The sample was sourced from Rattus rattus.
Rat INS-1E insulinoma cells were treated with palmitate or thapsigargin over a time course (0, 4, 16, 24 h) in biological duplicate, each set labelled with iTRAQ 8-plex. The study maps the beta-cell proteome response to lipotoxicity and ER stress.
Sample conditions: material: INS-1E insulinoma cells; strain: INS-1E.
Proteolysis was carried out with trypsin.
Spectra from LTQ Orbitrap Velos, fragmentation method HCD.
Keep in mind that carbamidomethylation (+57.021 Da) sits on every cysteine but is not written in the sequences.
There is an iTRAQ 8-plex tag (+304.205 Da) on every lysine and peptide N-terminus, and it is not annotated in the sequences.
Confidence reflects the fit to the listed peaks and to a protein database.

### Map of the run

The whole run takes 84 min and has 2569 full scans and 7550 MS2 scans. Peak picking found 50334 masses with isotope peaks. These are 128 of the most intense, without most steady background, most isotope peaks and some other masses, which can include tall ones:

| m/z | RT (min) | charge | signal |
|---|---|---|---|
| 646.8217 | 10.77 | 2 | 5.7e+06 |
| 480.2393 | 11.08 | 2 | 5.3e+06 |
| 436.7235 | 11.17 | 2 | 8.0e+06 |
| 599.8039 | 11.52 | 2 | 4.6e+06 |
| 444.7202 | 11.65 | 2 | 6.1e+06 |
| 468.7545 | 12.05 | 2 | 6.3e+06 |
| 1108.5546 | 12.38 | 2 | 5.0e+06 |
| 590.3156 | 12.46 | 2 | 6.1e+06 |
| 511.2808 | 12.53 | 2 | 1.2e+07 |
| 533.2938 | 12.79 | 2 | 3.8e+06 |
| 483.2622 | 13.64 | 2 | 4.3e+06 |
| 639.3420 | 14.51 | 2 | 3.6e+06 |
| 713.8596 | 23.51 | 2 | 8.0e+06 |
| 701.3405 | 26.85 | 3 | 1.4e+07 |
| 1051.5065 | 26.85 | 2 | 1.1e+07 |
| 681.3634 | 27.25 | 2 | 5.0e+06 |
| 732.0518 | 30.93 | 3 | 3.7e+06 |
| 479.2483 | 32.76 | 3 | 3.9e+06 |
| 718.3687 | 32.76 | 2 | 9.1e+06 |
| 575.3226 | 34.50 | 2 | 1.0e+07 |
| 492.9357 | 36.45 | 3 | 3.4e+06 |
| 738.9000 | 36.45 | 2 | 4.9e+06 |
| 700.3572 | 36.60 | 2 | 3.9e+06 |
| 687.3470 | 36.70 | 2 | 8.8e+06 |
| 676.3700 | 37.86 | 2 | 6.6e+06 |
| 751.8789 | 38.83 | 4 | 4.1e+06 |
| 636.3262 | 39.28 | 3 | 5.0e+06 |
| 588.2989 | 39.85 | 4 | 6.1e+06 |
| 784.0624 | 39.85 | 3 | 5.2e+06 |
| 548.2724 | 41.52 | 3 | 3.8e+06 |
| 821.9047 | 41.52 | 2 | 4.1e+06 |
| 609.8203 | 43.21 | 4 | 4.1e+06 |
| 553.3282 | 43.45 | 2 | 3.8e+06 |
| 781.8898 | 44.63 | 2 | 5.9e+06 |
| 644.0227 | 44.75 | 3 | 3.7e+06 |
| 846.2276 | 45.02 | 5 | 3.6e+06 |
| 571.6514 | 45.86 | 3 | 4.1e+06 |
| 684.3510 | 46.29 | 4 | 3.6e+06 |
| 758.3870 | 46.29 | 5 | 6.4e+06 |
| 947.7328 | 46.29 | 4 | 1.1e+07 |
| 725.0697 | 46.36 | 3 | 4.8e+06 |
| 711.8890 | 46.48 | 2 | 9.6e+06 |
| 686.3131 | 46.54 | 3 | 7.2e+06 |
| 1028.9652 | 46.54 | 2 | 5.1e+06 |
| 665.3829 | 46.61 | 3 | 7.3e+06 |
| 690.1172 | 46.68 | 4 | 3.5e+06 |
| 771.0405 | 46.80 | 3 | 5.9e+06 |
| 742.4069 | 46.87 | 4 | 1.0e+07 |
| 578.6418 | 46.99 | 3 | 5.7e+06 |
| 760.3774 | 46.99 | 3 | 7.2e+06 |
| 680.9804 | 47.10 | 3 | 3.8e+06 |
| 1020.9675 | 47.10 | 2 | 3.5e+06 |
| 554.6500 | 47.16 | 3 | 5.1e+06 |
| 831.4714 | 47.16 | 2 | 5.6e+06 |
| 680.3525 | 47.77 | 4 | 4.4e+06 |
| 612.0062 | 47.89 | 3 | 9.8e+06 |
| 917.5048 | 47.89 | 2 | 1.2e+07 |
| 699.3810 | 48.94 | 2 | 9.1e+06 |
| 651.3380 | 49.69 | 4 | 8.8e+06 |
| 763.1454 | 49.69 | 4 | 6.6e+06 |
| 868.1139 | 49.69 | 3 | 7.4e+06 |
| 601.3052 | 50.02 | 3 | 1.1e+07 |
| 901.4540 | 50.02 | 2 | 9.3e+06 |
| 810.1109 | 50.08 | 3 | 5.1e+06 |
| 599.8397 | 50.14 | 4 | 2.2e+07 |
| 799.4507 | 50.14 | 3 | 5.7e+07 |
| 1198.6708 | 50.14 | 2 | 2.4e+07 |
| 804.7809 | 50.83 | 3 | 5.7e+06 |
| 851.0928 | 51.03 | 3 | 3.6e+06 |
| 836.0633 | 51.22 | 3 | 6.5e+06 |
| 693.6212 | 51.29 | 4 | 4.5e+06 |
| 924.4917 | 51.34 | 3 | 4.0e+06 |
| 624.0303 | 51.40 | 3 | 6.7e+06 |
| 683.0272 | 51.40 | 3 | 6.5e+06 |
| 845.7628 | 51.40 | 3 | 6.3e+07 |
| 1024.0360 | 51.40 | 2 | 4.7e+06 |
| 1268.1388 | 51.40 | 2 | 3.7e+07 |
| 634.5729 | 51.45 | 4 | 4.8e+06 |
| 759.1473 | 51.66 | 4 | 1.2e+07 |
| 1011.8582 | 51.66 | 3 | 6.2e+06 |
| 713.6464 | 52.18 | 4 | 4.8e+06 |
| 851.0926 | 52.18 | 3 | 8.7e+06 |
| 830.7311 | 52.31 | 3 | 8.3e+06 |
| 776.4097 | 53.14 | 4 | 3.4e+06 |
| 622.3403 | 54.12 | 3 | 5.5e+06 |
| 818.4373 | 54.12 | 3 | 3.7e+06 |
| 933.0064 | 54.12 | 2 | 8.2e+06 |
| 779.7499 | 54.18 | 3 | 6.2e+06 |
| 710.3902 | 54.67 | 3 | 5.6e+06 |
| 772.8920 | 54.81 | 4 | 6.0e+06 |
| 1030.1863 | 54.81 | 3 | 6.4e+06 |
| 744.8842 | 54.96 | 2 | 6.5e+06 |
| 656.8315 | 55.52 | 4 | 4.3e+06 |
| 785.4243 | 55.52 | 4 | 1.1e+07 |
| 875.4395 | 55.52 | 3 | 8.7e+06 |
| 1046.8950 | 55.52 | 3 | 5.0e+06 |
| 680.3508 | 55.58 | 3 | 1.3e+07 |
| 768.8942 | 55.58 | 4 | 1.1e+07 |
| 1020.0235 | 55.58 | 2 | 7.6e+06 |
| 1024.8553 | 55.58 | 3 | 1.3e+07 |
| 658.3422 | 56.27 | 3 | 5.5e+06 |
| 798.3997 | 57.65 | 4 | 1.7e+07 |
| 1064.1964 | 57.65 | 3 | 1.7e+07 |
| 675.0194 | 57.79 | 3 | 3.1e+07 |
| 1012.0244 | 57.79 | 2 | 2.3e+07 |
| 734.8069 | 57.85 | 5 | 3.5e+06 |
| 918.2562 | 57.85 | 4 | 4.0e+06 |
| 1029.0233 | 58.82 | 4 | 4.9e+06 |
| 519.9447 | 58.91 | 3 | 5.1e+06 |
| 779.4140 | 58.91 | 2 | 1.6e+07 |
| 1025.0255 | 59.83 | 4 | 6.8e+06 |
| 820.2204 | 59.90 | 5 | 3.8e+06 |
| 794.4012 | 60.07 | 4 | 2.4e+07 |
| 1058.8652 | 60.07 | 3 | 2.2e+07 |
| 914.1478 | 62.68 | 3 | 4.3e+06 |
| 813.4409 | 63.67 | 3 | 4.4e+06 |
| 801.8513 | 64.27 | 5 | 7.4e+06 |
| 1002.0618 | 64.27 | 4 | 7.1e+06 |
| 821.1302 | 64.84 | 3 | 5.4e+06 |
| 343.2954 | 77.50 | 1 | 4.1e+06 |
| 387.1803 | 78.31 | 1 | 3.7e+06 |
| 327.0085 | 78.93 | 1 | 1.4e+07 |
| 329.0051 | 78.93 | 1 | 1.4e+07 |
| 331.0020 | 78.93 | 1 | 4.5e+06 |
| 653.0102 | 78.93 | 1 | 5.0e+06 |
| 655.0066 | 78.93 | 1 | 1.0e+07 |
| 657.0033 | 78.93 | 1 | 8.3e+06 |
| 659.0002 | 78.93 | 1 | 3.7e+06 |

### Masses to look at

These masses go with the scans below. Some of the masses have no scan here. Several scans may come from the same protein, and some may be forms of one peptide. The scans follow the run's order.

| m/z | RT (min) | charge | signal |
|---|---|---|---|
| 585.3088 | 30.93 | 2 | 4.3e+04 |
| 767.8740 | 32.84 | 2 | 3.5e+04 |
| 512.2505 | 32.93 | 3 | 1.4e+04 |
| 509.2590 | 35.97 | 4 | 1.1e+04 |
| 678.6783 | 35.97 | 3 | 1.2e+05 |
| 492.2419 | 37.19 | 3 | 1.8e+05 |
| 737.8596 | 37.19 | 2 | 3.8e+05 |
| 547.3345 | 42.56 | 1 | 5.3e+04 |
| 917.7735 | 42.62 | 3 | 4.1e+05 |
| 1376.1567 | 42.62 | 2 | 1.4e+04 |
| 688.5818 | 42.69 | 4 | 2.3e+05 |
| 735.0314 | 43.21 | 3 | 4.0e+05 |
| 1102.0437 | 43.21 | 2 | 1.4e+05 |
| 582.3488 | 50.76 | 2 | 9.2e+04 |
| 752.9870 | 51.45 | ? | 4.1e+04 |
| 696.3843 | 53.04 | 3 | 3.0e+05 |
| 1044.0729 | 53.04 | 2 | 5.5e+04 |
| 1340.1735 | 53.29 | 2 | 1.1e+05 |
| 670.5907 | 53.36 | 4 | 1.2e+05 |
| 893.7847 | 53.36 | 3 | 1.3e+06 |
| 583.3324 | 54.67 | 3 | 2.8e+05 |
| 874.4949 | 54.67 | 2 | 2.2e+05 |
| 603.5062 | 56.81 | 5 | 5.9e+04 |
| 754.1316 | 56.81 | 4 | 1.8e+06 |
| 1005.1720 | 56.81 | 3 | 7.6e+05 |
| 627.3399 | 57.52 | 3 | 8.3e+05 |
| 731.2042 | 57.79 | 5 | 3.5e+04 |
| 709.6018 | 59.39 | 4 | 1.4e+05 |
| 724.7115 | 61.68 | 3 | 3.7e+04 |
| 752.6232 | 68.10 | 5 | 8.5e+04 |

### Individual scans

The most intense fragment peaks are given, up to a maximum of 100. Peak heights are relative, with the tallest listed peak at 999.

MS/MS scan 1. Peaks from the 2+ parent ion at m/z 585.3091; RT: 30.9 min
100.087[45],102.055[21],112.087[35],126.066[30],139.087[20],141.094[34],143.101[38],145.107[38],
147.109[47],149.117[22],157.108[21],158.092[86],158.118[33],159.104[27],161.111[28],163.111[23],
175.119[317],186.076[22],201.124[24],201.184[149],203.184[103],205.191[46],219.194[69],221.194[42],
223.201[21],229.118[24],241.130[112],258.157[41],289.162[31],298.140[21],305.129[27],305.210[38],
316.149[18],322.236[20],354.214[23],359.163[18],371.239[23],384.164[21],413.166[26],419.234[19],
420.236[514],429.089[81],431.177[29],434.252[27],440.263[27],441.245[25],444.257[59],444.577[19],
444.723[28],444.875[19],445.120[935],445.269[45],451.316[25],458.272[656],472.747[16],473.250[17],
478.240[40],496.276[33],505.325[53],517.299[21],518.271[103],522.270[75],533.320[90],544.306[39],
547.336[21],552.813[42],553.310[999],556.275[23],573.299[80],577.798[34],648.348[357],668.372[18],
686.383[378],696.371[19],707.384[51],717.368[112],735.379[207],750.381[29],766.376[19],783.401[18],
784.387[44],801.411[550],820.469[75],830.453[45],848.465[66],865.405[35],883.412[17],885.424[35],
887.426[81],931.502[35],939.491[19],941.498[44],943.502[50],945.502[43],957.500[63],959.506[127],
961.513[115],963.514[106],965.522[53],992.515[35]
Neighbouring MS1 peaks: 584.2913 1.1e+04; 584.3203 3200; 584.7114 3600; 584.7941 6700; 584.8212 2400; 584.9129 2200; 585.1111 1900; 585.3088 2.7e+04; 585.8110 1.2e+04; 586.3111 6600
Best candidate: DIDSLM[+15.9949]R
Match confidence: very strong
Next best: -
Annotation:
175.12: y1
522.27: y4
750.38: y6
420.24: b1
533.32: b2
648.35: b3
735.38: b4
848.47: b5
157.11: y1-H2O
158.09: y1-NH3
258.16: y2-CH4SO
305.13: y2-NH3
371.24: y3-CH4SO
458.27: y4-CH4SO
573.30: y5-CH4SO
686.38: y6-CH4SO
717.37: b4-H2O
830.45: b5-H2O
931.50: b6-CH4SO
505.33: a2
707.38: a4
820.47: a5
553.31: parent-CH4SO²⁺
298.14: internal IDS-H2O
316.15: internal IDS
112.09: imm(R-NH3)
305.21: cleaved tag

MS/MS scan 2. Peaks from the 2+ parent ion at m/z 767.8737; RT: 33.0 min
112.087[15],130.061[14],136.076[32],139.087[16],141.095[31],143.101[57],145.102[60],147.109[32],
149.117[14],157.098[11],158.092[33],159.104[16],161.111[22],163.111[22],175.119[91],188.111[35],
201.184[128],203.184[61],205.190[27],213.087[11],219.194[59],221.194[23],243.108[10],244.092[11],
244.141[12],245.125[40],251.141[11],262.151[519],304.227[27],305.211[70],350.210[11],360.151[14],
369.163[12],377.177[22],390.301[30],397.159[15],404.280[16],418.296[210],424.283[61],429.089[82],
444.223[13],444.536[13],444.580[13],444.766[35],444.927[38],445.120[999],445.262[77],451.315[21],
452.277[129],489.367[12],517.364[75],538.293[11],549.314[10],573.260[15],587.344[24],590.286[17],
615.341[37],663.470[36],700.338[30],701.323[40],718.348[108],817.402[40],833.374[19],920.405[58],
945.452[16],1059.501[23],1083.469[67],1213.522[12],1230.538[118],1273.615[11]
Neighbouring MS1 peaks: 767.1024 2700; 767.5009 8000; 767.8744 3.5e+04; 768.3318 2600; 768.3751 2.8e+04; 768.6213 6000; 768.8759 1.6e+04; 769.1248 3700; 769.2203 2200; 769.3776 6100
Best candidate: FYSDQNVDSR
Match confidence: very strong
Next best: -
Annotation:
175.12: y1
262.15: y2
377.18: y3
590.29: y5
718.35: y6
833.37: y7
920.41: y8
1083.47: y9
452.28: b1
615.34: b2
817.40: b4
945.45: b5
1059.50: b6
158.09: y1-NH3
244.14: y2-H2O
245.13: y2-NH3
360.15: y3-NH3
573.26: y5-NH3
700.34: y6-H2O
701.32: y6-NH3
424.28: a1
587.34: a2
112.09: imm(R-NH3)
136.08: imm(Y)
305.21: cleaved tag

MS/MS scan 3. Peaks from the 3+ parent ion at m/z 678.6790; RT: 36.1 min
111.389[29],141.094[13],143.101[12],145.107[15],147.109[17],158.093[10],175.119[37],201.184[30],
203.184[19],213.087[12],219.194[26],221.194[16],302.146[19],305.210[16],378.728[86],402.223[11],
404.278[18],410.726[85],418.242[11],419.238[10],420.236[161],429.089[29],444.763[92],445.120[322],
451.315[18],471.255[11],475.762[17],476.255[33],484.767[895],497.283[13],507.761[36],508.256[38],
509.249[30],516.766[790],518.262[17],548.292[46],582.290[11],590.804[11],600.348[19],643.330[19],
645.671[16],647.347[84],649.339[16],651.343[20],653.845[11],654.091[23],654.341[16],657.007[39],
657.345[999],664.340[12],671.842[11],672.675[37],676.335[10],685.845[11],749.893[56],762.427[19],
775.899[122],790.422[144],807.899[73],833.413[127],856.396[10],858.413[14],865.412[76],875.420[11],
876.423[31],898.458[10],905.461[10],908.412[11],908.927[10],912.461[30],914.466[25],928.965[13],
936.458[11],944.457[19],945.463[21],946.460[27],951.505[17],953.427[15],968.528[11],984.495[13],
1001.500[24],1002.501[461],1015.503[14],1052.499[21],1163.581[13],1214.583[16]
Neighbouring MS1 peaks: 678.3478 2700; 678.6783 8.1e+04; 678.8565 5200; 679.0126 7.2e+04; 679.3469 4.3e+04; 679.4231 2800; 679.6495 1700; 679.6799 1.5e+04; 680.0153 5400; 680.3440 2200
Best candidate: DGAELPDPDRM[+15.9949]VVSGR
Match confidence: very strong
Next best: -
Annotation:
175.12: y1
418.24: y4
664.34: y6
410.73: y7²⁺
516.77: y9²⁺
807.90: y15²⁺
420.24: b1
548.29: b3
790.42: b5
1002.50: b7
1214.58: b9
685.85: b10²⁺
158.09: y1-NH3
302.15: y3-NH3
600.35: y6-CH4SO
378.73: y7-CH4SO²⁺
968.53: y9-CH4SO
1015.50: y9-NH3
484.77: y9-CH4SO²⁺
507.76: y9-H2O²⁺
508.26: y9-NH3²⁺
775.90: y15-CH4SO²⁺
984.50: b7-H2O
762.43: a5
657.35: parent-CH4SO³⁺
672.68: parent-H2O³⁺
305.21: cleaved tag

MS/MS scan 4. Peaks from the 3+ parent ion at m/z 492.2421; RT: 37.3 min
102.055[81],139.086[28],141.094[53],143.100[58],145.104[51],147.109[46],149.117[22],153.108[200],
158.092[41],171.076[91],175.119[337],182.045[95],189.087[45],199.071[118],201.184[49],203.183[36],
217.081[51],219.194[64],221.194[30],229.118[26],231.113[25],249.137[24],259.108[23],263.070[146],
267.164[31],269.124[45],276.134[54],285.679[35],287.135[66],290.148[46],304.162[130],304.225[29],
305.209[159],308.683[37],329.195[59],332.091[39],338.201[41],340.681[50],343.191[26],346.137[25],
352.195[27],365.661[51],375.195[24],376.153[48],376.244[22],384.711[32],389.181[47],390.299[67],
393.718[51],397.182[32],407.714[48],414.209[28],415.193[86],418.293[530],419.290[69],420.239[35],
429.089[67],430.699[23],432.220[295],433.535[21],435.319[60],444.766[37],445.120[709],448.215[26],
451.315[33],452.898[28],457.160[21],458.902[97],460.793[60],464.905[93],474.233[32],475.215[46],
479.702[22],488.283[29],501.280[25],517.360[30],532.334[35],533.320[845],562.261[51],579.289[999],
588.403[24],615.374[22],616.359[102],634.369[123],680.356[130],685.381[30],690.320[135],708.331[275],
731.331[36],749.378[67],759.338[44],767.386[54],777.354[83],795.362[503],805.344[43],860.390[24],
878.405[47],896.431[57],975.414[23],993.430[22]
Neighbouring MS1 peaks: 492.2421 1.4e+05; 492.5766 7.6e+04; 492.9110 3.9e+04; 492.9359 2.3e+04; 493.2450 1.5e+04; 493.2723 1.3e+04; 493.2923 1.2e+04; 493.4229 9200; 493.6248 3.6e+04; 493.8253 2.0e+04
Best candidate: LDM[+15.9949]SEFQER
Match confidence: very strong
Next best: -
Annotation:
175.12: y1
304.16: y2
432.22: y3
579.29: y4
290.15: y4²⁺
708.33: y5
795.36: y6
418.29: b1
533.32: b2
680.36: b3
767.39: b4
896.43: b5
158.09: y1-NH3
287.14: y2-NH3
414.21: y3-H2O
415.19: y3-NH3
562.26: y4-NH3
690.32: y5-H2O
777.35: y6-H2O
389.18: y6-H2O²⁺
878.41: y7-CH4SO
993.43: y8-CH4SO
616.36: b3-CH4SO
749.38: b4-H2O
390.30: a1
189.09: internal SE-CO
199.07: internal SE-H2O
217.08: internal SE
263.07: internal DM[+15.9949]
276.13: internal FQ
102.06: imm(E)
305.21: cleaved tag
419.29: b1 isotope

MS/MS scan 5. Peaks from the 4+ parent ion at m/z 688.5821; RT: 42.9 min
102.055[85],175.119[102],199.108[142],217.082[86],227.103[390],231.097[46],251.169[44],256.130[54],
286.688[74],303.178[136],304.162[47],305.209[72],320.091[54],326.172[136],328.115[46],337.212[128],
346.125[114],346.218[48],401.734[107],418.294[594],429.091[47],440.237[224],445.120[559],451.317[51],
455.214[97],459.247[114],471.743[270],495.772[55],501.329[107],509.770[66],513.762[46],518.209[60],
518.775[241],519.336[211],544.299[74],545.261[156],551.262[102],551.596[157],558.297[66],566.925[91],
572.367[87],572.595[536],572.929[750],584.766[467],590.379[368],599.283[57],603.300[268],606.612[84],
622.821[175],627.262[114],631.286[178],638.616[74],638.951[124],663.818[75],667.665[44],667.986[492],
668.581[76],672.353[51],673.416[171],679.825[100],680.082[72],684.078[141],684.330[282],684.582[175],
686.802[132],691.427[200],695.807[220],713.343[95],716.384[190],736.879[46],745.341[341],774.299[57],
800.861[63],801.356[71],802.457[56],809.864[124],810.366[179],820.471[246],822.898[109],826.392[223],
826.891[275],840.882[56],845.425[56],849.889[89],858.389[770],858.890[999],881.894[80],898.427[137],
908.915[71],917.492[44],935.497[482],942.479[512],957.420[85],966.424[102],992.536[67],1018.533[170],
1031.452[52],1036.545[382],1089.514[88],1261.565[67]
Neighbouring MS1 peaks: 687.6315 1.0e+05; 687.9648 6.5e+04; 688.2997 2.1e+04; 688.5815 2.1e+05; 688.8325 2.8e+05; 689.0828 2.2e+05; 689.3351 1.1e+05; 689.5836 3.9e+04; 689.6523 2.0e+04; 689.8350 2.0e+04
Best candidate: ITATEDTPEVEGDM[+15.9949]PELYHQR
Match confidence: very strong
Next best: -
Annotation:
175.12: y1
303.18: y2
440.24: y3
603.30: y4
716.38: y5
845.43: y6
942.48: y7
471.74: y7²⁺
1089.51: y8
545.26: y8²⁺
1261.57: y10
631.29: y10²⁺
695.81: y11²⁺
745.34: y12²⁺
809.86: y13²⁺
858.39: y14²⁺
572.60: y14³⁺
908.92: y15²⁺
966.42: y16²⁺
418.29: b1
590.38: b3
691.43: b4
820.47: b5
935.50: b6
1036.55: b7
599.28: y10-CH4SO²⁺
686.80: y11-H2O²⁺
713.34: y12-CH4SO²⁺
800.86: y13-H2O²⁺
801.36: y13-NH3²⁺
826.39: y14-CH4SO²⁺
957.42: y16-H2O²⁺
501.33: b2-H2O
572.37: b3-H2O
673.42: b4-H2O
802.46: b5-H2O
917.49: b6-H2O
1018.53: b7-H2O
684.08: parent-H2O⁴⁺
684.33: parent-NH3⁴⁺
199.11: internal TP
217.08: internal DT
227.10: internal PE
231.10: internal TE
320.09: internal GDM[+15.9949]
326.17: internal PEV
328.12: internal TED-H2O
346.13: internal TED
455.21: internal PEVE
627.26: internal PEVEGD
102.06: imm(E)
305.21: cleaved tag
572.93: y14³⁺ isotope
684.58: parent-NH3⁴⁺ isotope
810.37: y13²⁺ isotope
826.89: y14-CH4SO²⁺ isotope
858.89: y14²⁺ isotope

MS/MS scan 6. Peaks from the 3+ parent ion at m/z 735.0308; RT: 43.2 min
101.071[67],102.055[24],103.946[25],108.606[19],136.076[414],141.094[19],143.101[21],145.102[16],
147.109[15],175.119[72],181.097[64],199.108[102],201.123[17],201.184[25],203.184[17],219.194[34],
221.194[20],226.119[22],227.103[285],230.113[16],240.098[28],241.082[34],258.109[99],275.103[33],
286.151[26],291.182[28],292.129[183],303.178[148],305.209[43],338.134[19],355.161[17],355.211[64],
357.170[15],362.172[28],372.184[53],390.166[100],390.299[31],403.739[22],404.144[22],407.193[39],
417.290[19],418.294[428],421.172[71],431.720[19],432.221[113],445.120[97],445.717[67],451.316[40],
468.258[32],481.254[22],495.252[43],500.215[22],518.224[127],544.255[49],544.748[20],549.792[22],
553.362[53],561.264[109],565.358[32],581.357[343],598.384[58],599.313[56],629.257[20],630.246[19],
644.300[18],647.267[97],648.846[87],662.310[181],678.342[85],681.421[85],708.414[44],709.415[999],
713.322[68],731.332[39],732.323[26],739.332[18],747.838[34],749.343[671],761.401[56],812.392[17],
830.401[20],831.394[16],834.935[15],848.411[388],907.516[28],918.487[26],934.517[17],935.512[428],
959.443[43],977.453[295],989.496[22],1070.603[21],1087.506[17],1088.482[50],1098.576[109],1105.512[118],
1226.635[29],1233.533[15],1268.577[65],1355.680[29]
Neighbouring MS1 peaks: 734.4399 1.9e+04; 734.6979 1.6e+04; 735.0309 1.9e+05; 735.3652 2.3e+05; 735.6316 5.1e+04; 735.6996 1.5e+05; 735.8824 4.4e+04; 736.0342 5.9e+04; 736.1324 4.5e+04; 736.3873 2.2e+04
Best candidate: LYQPEYQEVSTEEQR
Match confidence: very strong
Next best: -
Annotation:
175.12: y1
303.18: y2
432.22: y3
561.26: y4
662.31: y5
749.34: y6
848.41: y7
977.45: y8
1105.51: y9
1268.58: y10
747.84: y12²⁺
418.29: b1
581.36: b2
709.42: b3
935.51: b5
1098.58: b6
1226.64: b7
1355.68: b8
286.15: y2-NH3
644.30: y5-H2O
731.33: y6-H2O
732.32: y6-NH3
830.40: y7-H2O
959.44: y8-H2O
1087.51: y9-H2O
1088.48: y9-NH3
544.75: y9-NH3²⁺
739.33: y12-NH3²⁺
918.49: b5-NH3
390.30: a1
553.36: a2
681.42: a3
907.52: a5
199.11: internal PE-CO
226.12: internal QP
227.10: internal PE
230.11: internal QE-CO
240.10: internal QE-H2O
258.11: internal QE
292.13: internal YQ
355.16: internal QPE
390.17: internal PEY
421.17: internal EYQ
518.22: internal YQPE
647.27: internal PEYQE
101.07: imm(Q)
102.06: imm(E)
136.08: imm(Y)
305.21: cleaved tag
831.39: y7-H2O isotope

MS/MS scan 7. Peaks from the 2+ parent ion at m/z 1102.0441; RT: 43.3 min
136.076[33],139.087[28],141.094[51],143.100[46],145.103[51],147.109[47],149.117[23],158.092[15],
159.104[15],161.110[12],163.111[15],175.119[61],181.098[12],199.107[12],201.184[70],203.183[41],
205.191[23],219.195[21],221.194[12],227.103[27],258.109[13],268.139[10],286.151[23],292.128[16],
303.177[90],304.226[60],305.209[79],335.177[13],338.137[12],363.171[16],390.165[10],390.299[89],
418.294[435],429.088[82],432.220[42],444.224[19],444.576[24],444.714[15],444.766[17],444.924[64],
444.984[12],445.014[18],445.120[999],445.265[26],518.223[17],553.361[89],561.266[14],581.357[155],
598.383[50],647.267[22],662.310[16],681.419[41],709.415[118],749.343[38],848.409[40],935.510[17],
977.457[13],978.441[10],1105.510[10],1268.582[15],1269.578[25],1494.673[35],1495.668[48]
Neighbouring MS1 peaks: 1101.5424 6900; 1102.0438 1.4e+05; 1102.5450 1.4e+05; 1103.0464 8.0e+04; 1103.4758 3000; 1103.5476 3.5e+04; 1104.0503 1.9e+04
The same neutral mass as scan 6, at another charge and at about the same time. The peaks in common include that scan's y3, y4, y5, y6, y7, y8, y9 and y10.
Best candidate: LYQPEYQEVSTEEQR
Match confidence: very strong
Next best: -
Annotation:
175.12: y1
303.18: y2
432.22: y3
561.27: y4
662.31: y5
749.34: y6
848.41: y7
977.46: y8
1105.51: y9
1268.58: y10
1494.67: y12
418.29: b1
581.36: b2
709.42: b3
935.51: b5
158.09: y1-NH3
286.15: y2-NH3
390.30: a1
553.36: a2
681.42: a3
390.17: internal PEY
518.22: internal YQPE
647.27: internal PEYQE
136.08: imm(Y)
305.21: cleaved tag
1495.67: y12 isotope

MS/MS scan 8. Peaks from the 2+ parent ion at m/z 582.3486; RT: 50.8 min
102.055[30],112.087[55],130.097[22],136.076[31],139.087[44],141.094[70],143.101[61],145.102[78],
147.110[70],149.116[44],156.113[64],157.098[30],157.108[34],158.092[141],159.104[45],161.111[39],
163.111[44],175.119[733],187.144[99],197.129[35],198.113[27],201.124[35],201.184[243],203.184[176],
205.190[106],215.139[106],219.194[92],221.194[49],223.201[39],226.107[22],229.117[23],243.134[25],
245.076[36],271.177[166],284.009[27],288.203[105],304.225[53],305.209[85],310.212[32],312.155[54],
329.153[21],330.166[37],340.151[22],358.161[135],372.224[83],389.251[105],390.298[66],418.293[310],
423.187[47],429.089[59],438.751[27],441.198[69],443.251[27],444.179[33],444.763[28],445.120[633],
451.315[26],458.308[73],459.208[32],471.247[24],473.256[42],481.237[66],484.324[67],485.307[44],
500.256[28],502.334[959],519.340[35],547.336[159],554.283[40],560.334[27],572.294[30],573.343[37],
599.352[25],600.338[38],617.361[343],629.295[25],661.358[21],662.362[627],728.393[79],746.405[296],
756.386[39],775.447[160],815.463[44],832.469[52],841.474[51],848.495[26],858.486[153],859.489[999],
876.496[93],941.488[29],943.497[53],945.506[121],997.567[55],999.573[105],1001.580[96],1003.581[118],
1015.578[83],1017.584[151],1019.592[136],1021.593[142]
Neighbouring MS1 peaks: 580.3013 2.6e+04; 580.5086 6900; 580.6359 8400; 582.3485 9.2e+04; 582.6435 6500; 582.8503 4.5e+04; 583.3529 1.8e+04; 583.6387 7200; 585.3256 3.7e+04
Best candidate: LEDLTLR
Match confidence: very strong
Next best: -
Annotation:
175.12: y1
288.20: y2
389.25: y3
502.33: y4
617.36: y5
746.41: y6
418.29: b1
547.34: b2
662.36: b3
775.45: b4
876.50: b5
157.11: y1-H2O
158.09: y1-NH3
271.18: y2-NH3
372.22: y3-NH3
484.32: y4-H2O
485.31: y4-NH3
599.35: y5-H2O
600.34: y5-NH3
728.39: y6-H2O
858.49: b5-H2O
390.30: a1
519.34: a2
848.50: a5
573.34: parent-H2O²⁺
187.14: internal LT-CO
197.13: internal LT-H2O
201.12: internal DL-CO
215.14: internal LT
229.12: internal DL
245.08: internal ED
312.16: internal DLT-H2O
330.17: internal DLT
340.15: internal EDL-H2O
358.16: internal EDL
443.25: internal DLTL
459.21: internal EDLT
102.06: imm(E)
112.09: imm(R-NH3)
305.21: cleaved tag

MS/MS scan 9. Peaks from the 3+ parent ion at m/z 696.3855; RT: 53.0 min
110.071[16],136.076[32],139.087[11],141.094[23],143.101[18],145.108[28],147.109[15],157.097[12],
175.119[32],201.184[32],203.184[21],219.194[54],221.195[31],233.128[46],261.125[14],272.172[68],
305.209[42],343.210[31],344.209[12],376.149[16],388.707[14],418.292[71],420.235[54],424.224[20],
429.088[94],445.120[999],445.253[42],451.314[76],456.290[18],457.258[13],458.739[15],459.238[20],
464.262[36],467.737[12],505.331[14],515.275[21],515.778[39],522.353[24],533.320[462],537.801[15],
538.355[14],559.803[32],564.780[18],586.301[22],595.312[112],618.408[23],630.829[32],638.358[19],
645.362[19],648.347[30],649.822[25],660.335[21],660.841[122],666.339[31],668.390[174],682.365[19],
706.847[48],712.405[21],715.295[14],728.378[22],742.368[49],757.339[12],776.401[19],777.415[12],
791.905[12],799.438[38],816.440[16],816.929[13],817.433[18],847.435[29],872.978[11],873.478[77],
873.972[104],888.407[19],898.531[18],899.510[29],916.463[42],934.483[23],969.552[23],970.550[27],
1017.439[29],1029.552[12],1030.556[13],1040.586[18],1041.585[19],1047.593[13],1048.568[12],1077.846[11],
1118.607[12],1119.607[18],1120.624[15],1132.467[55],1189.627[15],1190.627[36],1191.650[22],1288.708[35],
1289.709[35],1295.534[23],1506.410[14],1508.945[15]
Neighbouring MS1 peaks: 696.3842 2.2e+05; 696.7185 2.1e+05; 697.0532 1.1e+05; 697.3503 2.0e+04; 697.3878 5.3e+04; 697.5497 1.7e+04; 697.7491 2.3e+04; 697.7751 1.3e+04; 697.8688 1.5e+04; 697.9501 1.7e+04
Best candidate: DLDQASLAAVSQQLAPR
Match confidence: very strong
Next best: -
Annotation:
175.12: y1
272.17: y2
343.21: y3
456.29: y4
712.41: y6
799.44: y7
898.53: y8
969.55: y9
1040.59: y10
420.24: b1
533.32: b2
648.35: b3
776.40: b4
847.44: b5
934.48: b6
1047.59: b7
1118.61: b8
1189.63: b9
1288.71: b10
916.46: b6-H2O
1029.55: b7-H2O
1030.56: b7-NH3
505.33: a2
305.21: cleaved tag
344.21: y3 isotope
777.42: b4 isotope
970.55: y9 isotope
1041.59: y10 isotope
1289.71: b10 isotope

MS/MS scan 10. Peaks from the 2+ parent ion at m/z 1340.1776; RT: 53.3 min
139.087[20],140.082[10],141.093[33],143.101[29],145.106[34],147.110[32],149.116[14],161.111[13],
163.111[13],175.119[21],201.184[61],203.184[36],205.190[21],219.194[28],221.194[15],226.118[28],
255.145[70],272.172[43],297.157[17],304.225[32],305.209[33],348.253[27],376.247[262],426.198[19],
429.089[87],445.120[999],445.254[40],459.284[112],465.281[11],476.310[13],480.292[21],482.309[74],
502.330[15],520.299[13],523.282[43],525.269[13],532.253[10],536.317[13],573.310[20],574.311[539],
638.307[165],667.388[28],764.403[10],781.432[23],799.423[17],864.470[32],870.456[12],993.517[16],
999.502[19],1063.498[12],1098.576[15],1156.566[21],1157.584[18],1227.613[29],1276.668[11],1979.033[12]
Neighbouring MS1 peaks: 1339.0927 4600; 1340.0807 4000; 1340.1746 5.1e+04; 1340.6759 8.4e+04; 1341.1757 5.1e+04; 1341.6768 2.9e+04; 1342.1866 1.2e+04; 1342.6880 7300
Best candidate: AM[+15.9949]DPQAEVLLAYEM[+15.9949]NGQPLPR
Match confidence: strong
Next best: -
Annotation:
175.12: y1
272.17: y2
482.31: y4
667.39: y6
781.43: y7
376.25: b1
523.28: b2
638.31: b3
1063.50: b7
255.15: y2-NH3
465.28: y4-NH3
764.40: y7-NH3
864.47: y8-CH4SO
993.52: y9-CH4SO
1156.57: y10-CH4SO
1227.61: y11-CH4SO
459.28: b2-CH4SO
574.31: b3-CH4SO
799.42: b5-CH4SO
870.46: b6-CH4SO
999.50: b7-CH4SO
1098.58: b8-CH4SO
348.25: a1
297.16: internal PQA
426.20: internal PQAE
525.27: internal PQAEV
305.21: cleaved tag
1157.58: y10-CH4SO isotope

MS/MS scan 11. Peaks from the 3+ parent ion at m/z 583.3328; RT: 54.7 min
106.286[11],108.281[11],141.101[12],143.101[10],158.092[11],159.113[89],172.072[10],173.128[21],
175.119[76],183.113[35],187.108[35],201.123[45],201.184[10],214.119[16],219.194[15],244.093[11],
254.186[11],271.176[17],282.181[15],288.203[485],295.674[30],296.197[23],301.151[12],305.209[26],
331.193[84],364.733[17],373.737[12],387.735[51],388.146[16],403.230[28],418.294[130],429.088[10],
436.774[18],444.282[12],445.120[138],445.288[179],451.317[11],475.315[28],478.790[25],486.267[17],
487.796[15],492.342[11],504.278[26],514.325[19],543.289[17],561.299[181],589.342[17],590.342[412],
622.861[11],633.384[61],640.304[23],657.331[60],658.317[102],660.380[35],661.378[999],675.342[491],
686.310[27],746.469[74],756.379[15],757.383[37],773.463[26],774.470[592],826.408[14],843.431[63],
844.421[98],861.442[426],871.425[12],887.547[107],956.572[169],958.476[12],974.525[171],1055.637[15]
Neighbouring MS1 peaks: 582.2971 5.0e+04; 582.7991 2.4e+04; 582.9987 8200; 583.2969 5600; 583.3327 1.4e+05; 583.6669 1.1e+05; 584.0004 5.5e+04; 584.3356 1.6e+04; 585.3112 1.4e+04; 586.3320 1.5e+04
Best candidate: LGDAILSVNGTDLR
Match confidence: very strong
Next best: -
Annotation:
175.12: y1
288.20: y2
403.23: y3
504.28: y4
561.30: y5
675.34: y6
861.44: y8
974.53: y9
418.29: b1
475.32: b2
590.34: b3
661.38: b4
774.47: b5
887.55: b6
158.09: y1-NH3
271.18: y2-NH3
486.27: y4-H2O
543.29: y5-H2O
657.33: y6-H2O
658.32: y6-NH3
757.38: y7-NH3
843.43: y8-H2O
844.42: y8-NH3
956.57: b7-H2O
1055.64: b8-H2O
633.38: a4
746.47: a5
159.11: internal SV-CO
172.07: internal NG
173.13: internal LS-CO
183.11: internal LS-H2O
187.11: internal SV
201.12: internal LS
214.12: internal VN
244.09: internal GDA
301.15: internal SVN
388.15: internal NGTD
305.21: cleaved tag

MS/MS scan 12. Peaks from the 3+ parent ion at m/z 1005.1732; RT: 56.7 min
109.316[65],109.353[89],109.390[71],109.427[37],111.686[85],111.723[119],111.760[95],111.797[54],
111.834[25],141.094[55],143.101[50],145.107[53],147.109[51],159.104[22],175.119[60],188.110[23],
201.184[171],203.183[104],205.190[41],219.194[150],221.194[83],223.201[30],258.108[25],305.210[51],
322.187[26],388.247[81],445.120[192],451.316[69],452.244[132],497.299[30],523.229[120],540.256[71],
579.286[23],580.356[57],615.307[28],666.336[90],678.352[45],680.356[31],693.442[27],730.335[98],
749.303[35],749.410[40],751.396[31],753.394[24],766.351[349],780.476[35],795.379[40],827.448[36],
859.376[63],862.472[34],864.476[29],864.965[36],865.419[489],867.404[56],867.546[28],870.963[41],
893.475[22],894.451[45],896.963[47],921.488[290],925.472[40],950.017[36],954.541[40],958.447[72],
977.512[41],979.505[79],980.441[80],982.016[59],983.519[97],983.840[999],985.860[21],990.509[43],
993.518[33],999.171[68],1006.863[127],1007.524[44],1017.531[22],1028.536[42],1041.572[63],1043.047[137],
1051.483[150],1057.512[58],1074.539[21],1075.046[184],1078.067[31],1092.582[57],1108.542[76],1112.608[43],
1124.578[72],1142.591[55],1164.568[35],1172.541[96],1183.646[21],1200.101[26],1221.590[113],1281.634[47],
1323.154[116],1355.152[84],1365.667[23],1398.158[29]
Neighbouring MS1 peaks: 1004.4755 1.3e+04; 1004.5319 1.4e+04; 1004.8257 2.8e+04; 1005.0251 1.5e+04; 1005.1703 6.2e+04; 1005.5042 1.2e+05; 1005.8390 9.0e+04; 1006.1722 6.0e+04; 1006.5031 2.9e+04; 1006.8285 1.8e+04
Best candidate: M[+15.9949]YDEVVDTSKGIADVPEW[+31.9898]FR
Match confidence: strong
Next best: -
Annotation:
175.12: y1
322.19: y2
540.26: y3
766.35: y5
865.42: y6
980.44: y7
1051.48: y8
1164.57: y9
1221.59: y10
827.45: y11²⁺
870.96: y12²⁺
921.49: y13²⁺
1028.54: y15²⁺
1078.07: y16²⁺
1142.59: y17²⁺
1200.10: y18²⁺
1281.63: y19²⁺
452.24: b1
615.31: b2
730.34: b3
859.38: b4
958.45: b5
1057.51: b6
1172.54: b7
896.96: b10²⁺
925.47: b11²⁺
982.02: b12²⁺
1017.53: b13²⁺
1075.05: b14²⁺
1124.58: b15²⁺
523.23: y3-NH3
666.34: b3-CH4SO
795.38: b4-CH4SO
894.45: b5-CH4SO
993.52: b6-CH4SO
1108.54: b7-CH4SO
983.84: parent-CH4SO³⁺
999.17: parent-H2O³⁺
305.21: cleaved tag

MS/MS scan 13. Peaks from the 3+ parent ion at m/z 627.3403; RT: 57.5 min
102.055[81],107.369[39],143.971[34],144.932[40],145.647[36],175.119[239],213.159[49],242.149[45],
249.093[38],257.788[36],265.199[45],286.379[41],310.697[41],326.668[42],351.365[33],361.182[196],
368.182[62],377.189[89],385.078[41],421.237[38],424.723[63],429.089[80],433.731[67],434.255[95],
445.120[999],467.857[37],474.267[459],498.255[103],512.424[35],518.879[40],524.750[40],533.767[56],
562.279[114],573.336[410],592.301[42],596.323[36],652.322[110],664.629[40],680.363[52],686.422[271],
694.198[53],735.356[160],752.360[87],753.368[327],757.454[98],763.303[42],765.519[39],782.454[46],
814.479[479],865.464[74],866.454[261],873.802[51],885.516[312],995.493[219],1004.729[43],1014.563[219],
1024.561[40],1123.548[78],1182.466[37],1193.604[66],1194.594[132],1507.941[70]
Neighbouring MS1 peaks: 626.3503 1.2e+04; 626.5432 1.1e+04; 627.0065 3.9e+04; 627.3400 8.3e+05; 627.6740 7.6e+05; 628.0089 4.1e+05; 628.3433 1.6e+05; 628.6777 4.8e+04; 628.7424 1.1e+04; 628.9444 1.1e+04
Best candidate: EW[+31.9898]TLEAGALVLADR
Match confidence: strong
Next best: -
Annotation:
175.12: y1
361.18: y3
474.27: y4
573.34: y5
686.42: y6
757.45: y7
814.48: y8
885.52: y9
1014.56: y10
434.26: b1
652.32: b2
753.37: b3
866.45: b4
995.49: b5
1123.55: b7
1194.59: b8
735.36: b3-H2O
213.16: internal LV
242.15: internal GAL
102.06: imm(E)

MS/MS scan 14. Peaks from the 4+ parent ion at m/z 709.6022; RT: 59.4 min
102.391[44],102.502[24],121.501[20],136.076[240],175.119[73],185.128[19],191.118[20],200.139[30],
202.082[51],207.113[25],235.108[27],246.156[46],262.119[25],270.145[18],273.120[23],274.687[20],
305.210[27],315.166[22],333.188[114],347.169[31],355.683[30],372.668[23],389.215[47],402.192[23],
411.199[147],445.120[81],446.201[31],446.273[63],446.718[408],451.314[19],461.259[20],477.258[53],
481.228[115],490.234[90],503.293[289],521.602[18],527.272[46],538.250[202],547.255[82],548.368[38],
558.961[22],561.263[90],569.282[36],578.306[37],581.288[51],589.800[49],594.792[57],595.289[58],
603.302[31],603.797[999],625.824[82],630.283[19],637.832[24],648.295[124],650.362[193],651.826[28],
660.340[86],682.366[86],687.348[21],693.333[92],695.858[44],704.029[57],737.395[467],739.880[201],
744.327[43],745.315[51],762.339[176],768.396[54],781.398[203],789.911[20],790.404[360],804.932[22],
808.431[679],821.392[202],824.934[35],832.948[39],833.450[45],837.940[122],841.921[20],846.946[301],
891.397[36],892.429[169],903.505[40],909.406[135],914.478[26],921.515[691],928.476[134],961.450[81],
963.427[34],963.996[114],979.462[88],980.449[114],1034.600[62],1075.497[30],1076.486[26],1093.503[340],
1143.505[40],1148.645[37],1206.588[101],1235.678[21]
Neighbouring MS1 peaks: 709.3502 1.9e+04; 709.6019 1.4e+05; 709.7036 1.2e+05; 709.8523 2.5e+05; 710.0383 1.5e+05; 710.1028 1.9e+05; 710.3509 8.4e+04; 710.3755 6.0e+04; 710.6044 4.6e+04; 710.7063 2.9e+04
Best candidate: NTDRQW[+31.9898]LIDTLYAFNSGDVDR
Match confidence: moderate
Next best: -
Annotation:
175.12: y1
389.22: y3
561.26: y5
648.30: y6
762.34: y7
909.41: y8
980.45: y9
1143.51: y10
569.28: b6²⁺
625.82: b7²⁺
682.37: b8²⁺
739.88: b9²⁺
790.40: b10²⁺
846.95: b11²⁺
928.48: b12²⁺
964.00: b13²⁺
273.12: y2-NH3
630.28: y6-H2O
744.33: y7-H2O
745.32: y7-NH3
372.67: y7-H2O²⁺
891.40: y8-H2O
446.20: y8-H2O²⁺
781.40: b10-H2O²⁺
837.94: b11-H2O²⁺
136.08: imm(Y)
305.21: cleaved tag

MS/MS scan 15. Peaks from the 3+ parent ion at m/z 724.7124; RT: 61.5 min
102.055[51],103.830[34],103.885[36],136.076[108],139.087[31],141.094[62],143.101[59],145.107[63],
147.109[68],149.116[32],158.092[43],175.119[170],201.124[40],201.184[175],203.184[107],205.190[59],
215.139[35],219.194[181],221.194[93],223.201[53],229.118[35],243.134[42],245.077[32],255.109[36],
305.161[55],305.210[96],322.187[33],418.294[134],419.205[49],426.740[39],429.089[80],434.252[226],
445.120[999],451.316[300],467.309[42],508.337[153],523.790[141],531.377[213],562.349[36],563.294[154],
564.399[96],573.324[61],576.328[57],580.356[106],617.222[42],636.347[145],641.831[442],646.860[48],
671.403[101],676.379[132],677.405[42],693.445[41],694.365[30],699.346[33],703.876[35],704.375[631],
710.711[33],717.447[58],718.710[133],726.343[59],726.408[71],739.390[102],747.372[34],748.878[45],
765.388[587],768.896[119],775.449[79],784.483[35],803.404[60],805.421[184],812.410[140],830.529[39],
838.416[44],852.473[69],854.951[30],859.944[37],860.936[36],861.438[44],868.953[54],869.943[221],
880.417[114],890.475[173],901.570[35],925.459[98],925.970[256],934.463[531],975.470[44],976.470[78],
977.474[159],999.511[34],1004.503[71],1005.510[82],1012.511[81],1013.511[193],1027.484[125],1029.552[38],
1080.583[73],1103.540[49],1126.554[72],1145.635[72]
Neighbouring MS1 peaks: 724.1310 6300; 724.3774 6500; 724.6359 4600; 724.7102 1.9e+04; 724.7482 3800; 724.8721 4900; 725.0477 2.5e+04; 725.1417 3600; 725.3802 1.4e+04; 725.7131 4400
Best candidate: EELVDRVFDESLNFR
Match confidence: very strong
Next best: -
Annotation:
175.12: y1
322.19: y2
636.35: y5
765.39: y6
880.42: y7
1027.48: y8
1126.55: y9
641.83: y10²⁺
699.35: y11²⁺
748.88: y12²⁺
805.42: y13²⁺
869.94: y14²⁺
434.25: b1
563.29: b2
676.38: b3
775.45: b4
890.48: b5
523.79: b6²⁺
1145.64: b7
573.32: b7²⁺
646.86: b8²⁺
704.38: b9²⁺
768.90: b10²⁺
812.41: b11²⁺
868.95: b12²⁺
925.97: b13²⁺
999.51: b14²⁺
158.09: y1-NH3
305.16: y2-NH3
419.21: y3-NH3
747.37: y6-H2O
860.94: y14-H2O²⁺
1029.55: b6-NH3
803.40: b11-H2O²⁺
859.94: b12-H2O²⁺
718.71: parent-H2O³⁺
201.12: internal SL
215.14: internal EL-CO
243.13: internal EL
245.08: internal DE
102.06: imm(E)
305.21: cleaved tag
861.44: y14-H2O²⁺ isotope

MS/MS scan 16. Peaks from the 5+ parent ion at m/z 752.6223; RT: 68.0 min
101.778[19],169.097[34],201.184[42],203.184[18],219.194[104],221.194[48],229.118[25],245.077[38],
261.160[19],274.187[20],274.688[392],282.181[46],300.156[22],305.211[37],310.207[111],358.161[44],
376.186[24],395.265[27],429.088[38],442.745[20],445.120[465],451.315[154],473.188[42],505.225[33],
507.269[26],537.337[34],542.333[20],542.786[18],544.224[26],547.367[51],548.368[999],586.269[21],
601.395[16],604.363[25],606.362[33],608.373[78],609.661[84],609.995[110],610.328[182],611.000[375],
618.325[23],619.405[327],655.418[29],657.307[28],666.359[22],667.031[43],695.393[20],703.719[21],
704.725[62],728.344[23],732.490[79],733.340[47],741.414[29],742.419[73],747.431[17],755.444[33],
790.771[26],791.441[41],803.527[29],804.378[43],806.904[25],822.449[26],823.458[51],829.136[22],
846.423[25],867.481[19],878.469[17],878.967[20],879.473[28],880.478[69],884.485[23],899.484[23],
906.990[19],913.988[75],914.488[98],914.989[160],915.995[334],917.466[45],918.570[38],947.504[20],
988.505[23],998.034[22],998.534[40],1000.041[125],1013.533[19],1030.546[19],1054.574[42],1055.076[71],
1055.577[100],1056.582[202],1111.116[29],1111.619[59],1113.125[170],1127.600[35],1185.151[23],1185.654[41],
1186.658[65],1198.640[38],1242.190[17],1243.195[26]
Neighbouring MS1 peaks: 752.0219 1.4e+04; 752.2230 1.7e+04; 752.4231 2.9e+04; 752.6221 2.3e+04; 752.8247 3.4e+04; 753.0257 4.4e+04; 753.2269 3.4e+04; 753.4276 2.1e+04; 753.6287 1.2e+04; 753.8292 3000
Best candidate: not identified

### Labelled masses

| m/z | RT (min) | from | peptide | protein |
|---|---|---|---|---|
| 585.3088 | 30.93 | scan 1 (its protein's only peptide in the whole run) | DIDSLM[+15.9949]R | Atp8a1 (rests on one peptide) |
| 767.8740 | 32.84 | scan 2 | FYSDQNVDSR | Tln1 |
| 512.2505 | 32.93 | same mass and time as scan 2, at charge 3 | FYSDQNVDSR | Tln1 |
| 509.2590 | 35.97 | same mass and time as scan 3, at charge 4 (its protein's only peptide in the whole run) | DGAELPDPDRM[+15.9949]VVSGR | Cadm2 (rests on one peptide) |
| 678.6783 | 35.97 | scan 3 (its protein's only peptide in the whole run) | DGAELPDPDRM[+15.9949]VVSGR | Cadm2 (rests on one peptide) |
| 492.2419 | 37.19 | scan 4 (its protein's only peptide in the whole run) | LDM[+15.9949]SEFQER | Clpb (rests on one peptide) |
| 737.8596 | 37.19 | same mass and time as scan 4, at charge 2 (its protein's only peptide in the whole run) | LDM[+15.9949]SEFQER | Clpb (rests on one peptide) |
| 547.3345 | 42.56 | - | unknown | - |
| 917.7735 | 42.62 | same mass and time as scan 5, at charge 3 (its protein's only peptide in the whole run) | ITATEDTPEVEGDM[+15.9949]PELYHQR | Kifbp (rests on one peptide) |
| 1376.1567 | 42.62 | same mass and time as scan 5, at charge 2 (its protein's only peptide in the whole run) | ITATEDTPEVEGDM[+15.9949]PELYHQR | Kifbp (rests on one peptide) |
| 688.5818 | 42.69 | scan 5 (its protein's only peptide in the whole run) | ITATEDTPEVEGDM[+15.9949]PELYHQR | Kifbp (rests on one peptide) |
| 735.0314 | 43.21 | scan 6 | LYQPEYQEVSTEEQR | Hyou1 |
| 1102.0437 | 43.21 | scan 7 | LYQPEYQEVSTEEQR | Hyou1 |
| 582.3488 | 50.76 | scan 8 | LEDLTLR | Hyou1 |
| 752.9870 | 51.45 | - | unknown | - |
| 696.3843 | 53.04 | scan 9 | DLDQASLAAVSQQLAPR | Tln1 |
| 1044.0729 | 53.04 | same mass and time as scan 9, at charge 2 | DLDQASLAAVSQQLAPR | Tln1 |
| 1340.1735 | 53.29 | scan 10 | AM[+15.9949]DPQAEVLLAYEM[+15.9949]NGQPLPR | Suox |
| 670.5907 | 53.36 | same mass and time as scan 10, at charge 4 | AM[+15.9949]DPQAEVLLAYEM[+15.9949]NGQPLPR | Suox |
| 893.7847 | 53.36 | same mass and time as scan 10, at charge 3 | AM[+15.9949]DPQAEVLLAYEM[+15.9949]NGQPLPR | Suox |
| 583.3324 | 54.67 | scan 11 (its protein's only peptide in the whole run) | LGDAILSVNGTDLR | Sntb2 (rests on one peptide) |
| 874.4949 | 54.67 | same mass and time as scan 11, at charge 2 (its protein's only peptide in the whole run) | LGDAILSVNGTDLR | Sntb2 (rests on one peptide) |
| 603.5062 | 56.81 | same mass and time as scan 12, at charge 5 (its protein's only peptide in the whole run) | M[+15.9949]YDEVVDTSKGIADVPEW[+31.9898]FR | Aacs (rests on one peptide) |
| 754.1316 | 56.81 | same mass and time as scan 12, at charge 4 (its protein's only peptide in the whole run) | M[+15.9949]YDEVVDTSKGIADVPEW[+31.9898]FR | Aacs (rests on one peptide) |
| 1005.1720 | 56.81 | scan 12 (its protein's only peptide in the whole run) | M[+15.9949]YDEVVDTSKGIADVPEW[+31.9898]FR | Aacs (rests on one peptide) |
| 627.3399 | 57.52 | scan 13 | EW[+31.9898]TLEAGALVLADR | Mcm2 |
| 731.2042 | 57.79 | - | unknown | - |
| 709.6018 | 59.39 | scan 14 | NTDRQW[+31.9898]LIDTLYAFNSGDVDR (uncertain) | Psmd13, if the peptide is right |
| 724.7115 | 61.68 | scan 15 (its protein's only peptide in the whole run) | EELVDRVFDESLNFR | Cep170 (rests on one peptide) |
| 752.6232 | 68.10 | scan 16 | unknown | - |

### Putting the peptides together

- Scans 2 and 9: 2 peptides of Talin 1 (Tln1, G3V852, Rattus norvegicus). These scans cover residues 198-207 and 1723-1739 of its 2590 residues.
- Scans 6, 7 and 8: 2 peptides of Hypoxia up-regulated protein 1 (Hyou1, Q63617, Rattus norvegicus). These scans cover residues 723-729 and 754-768 of its 999 residues.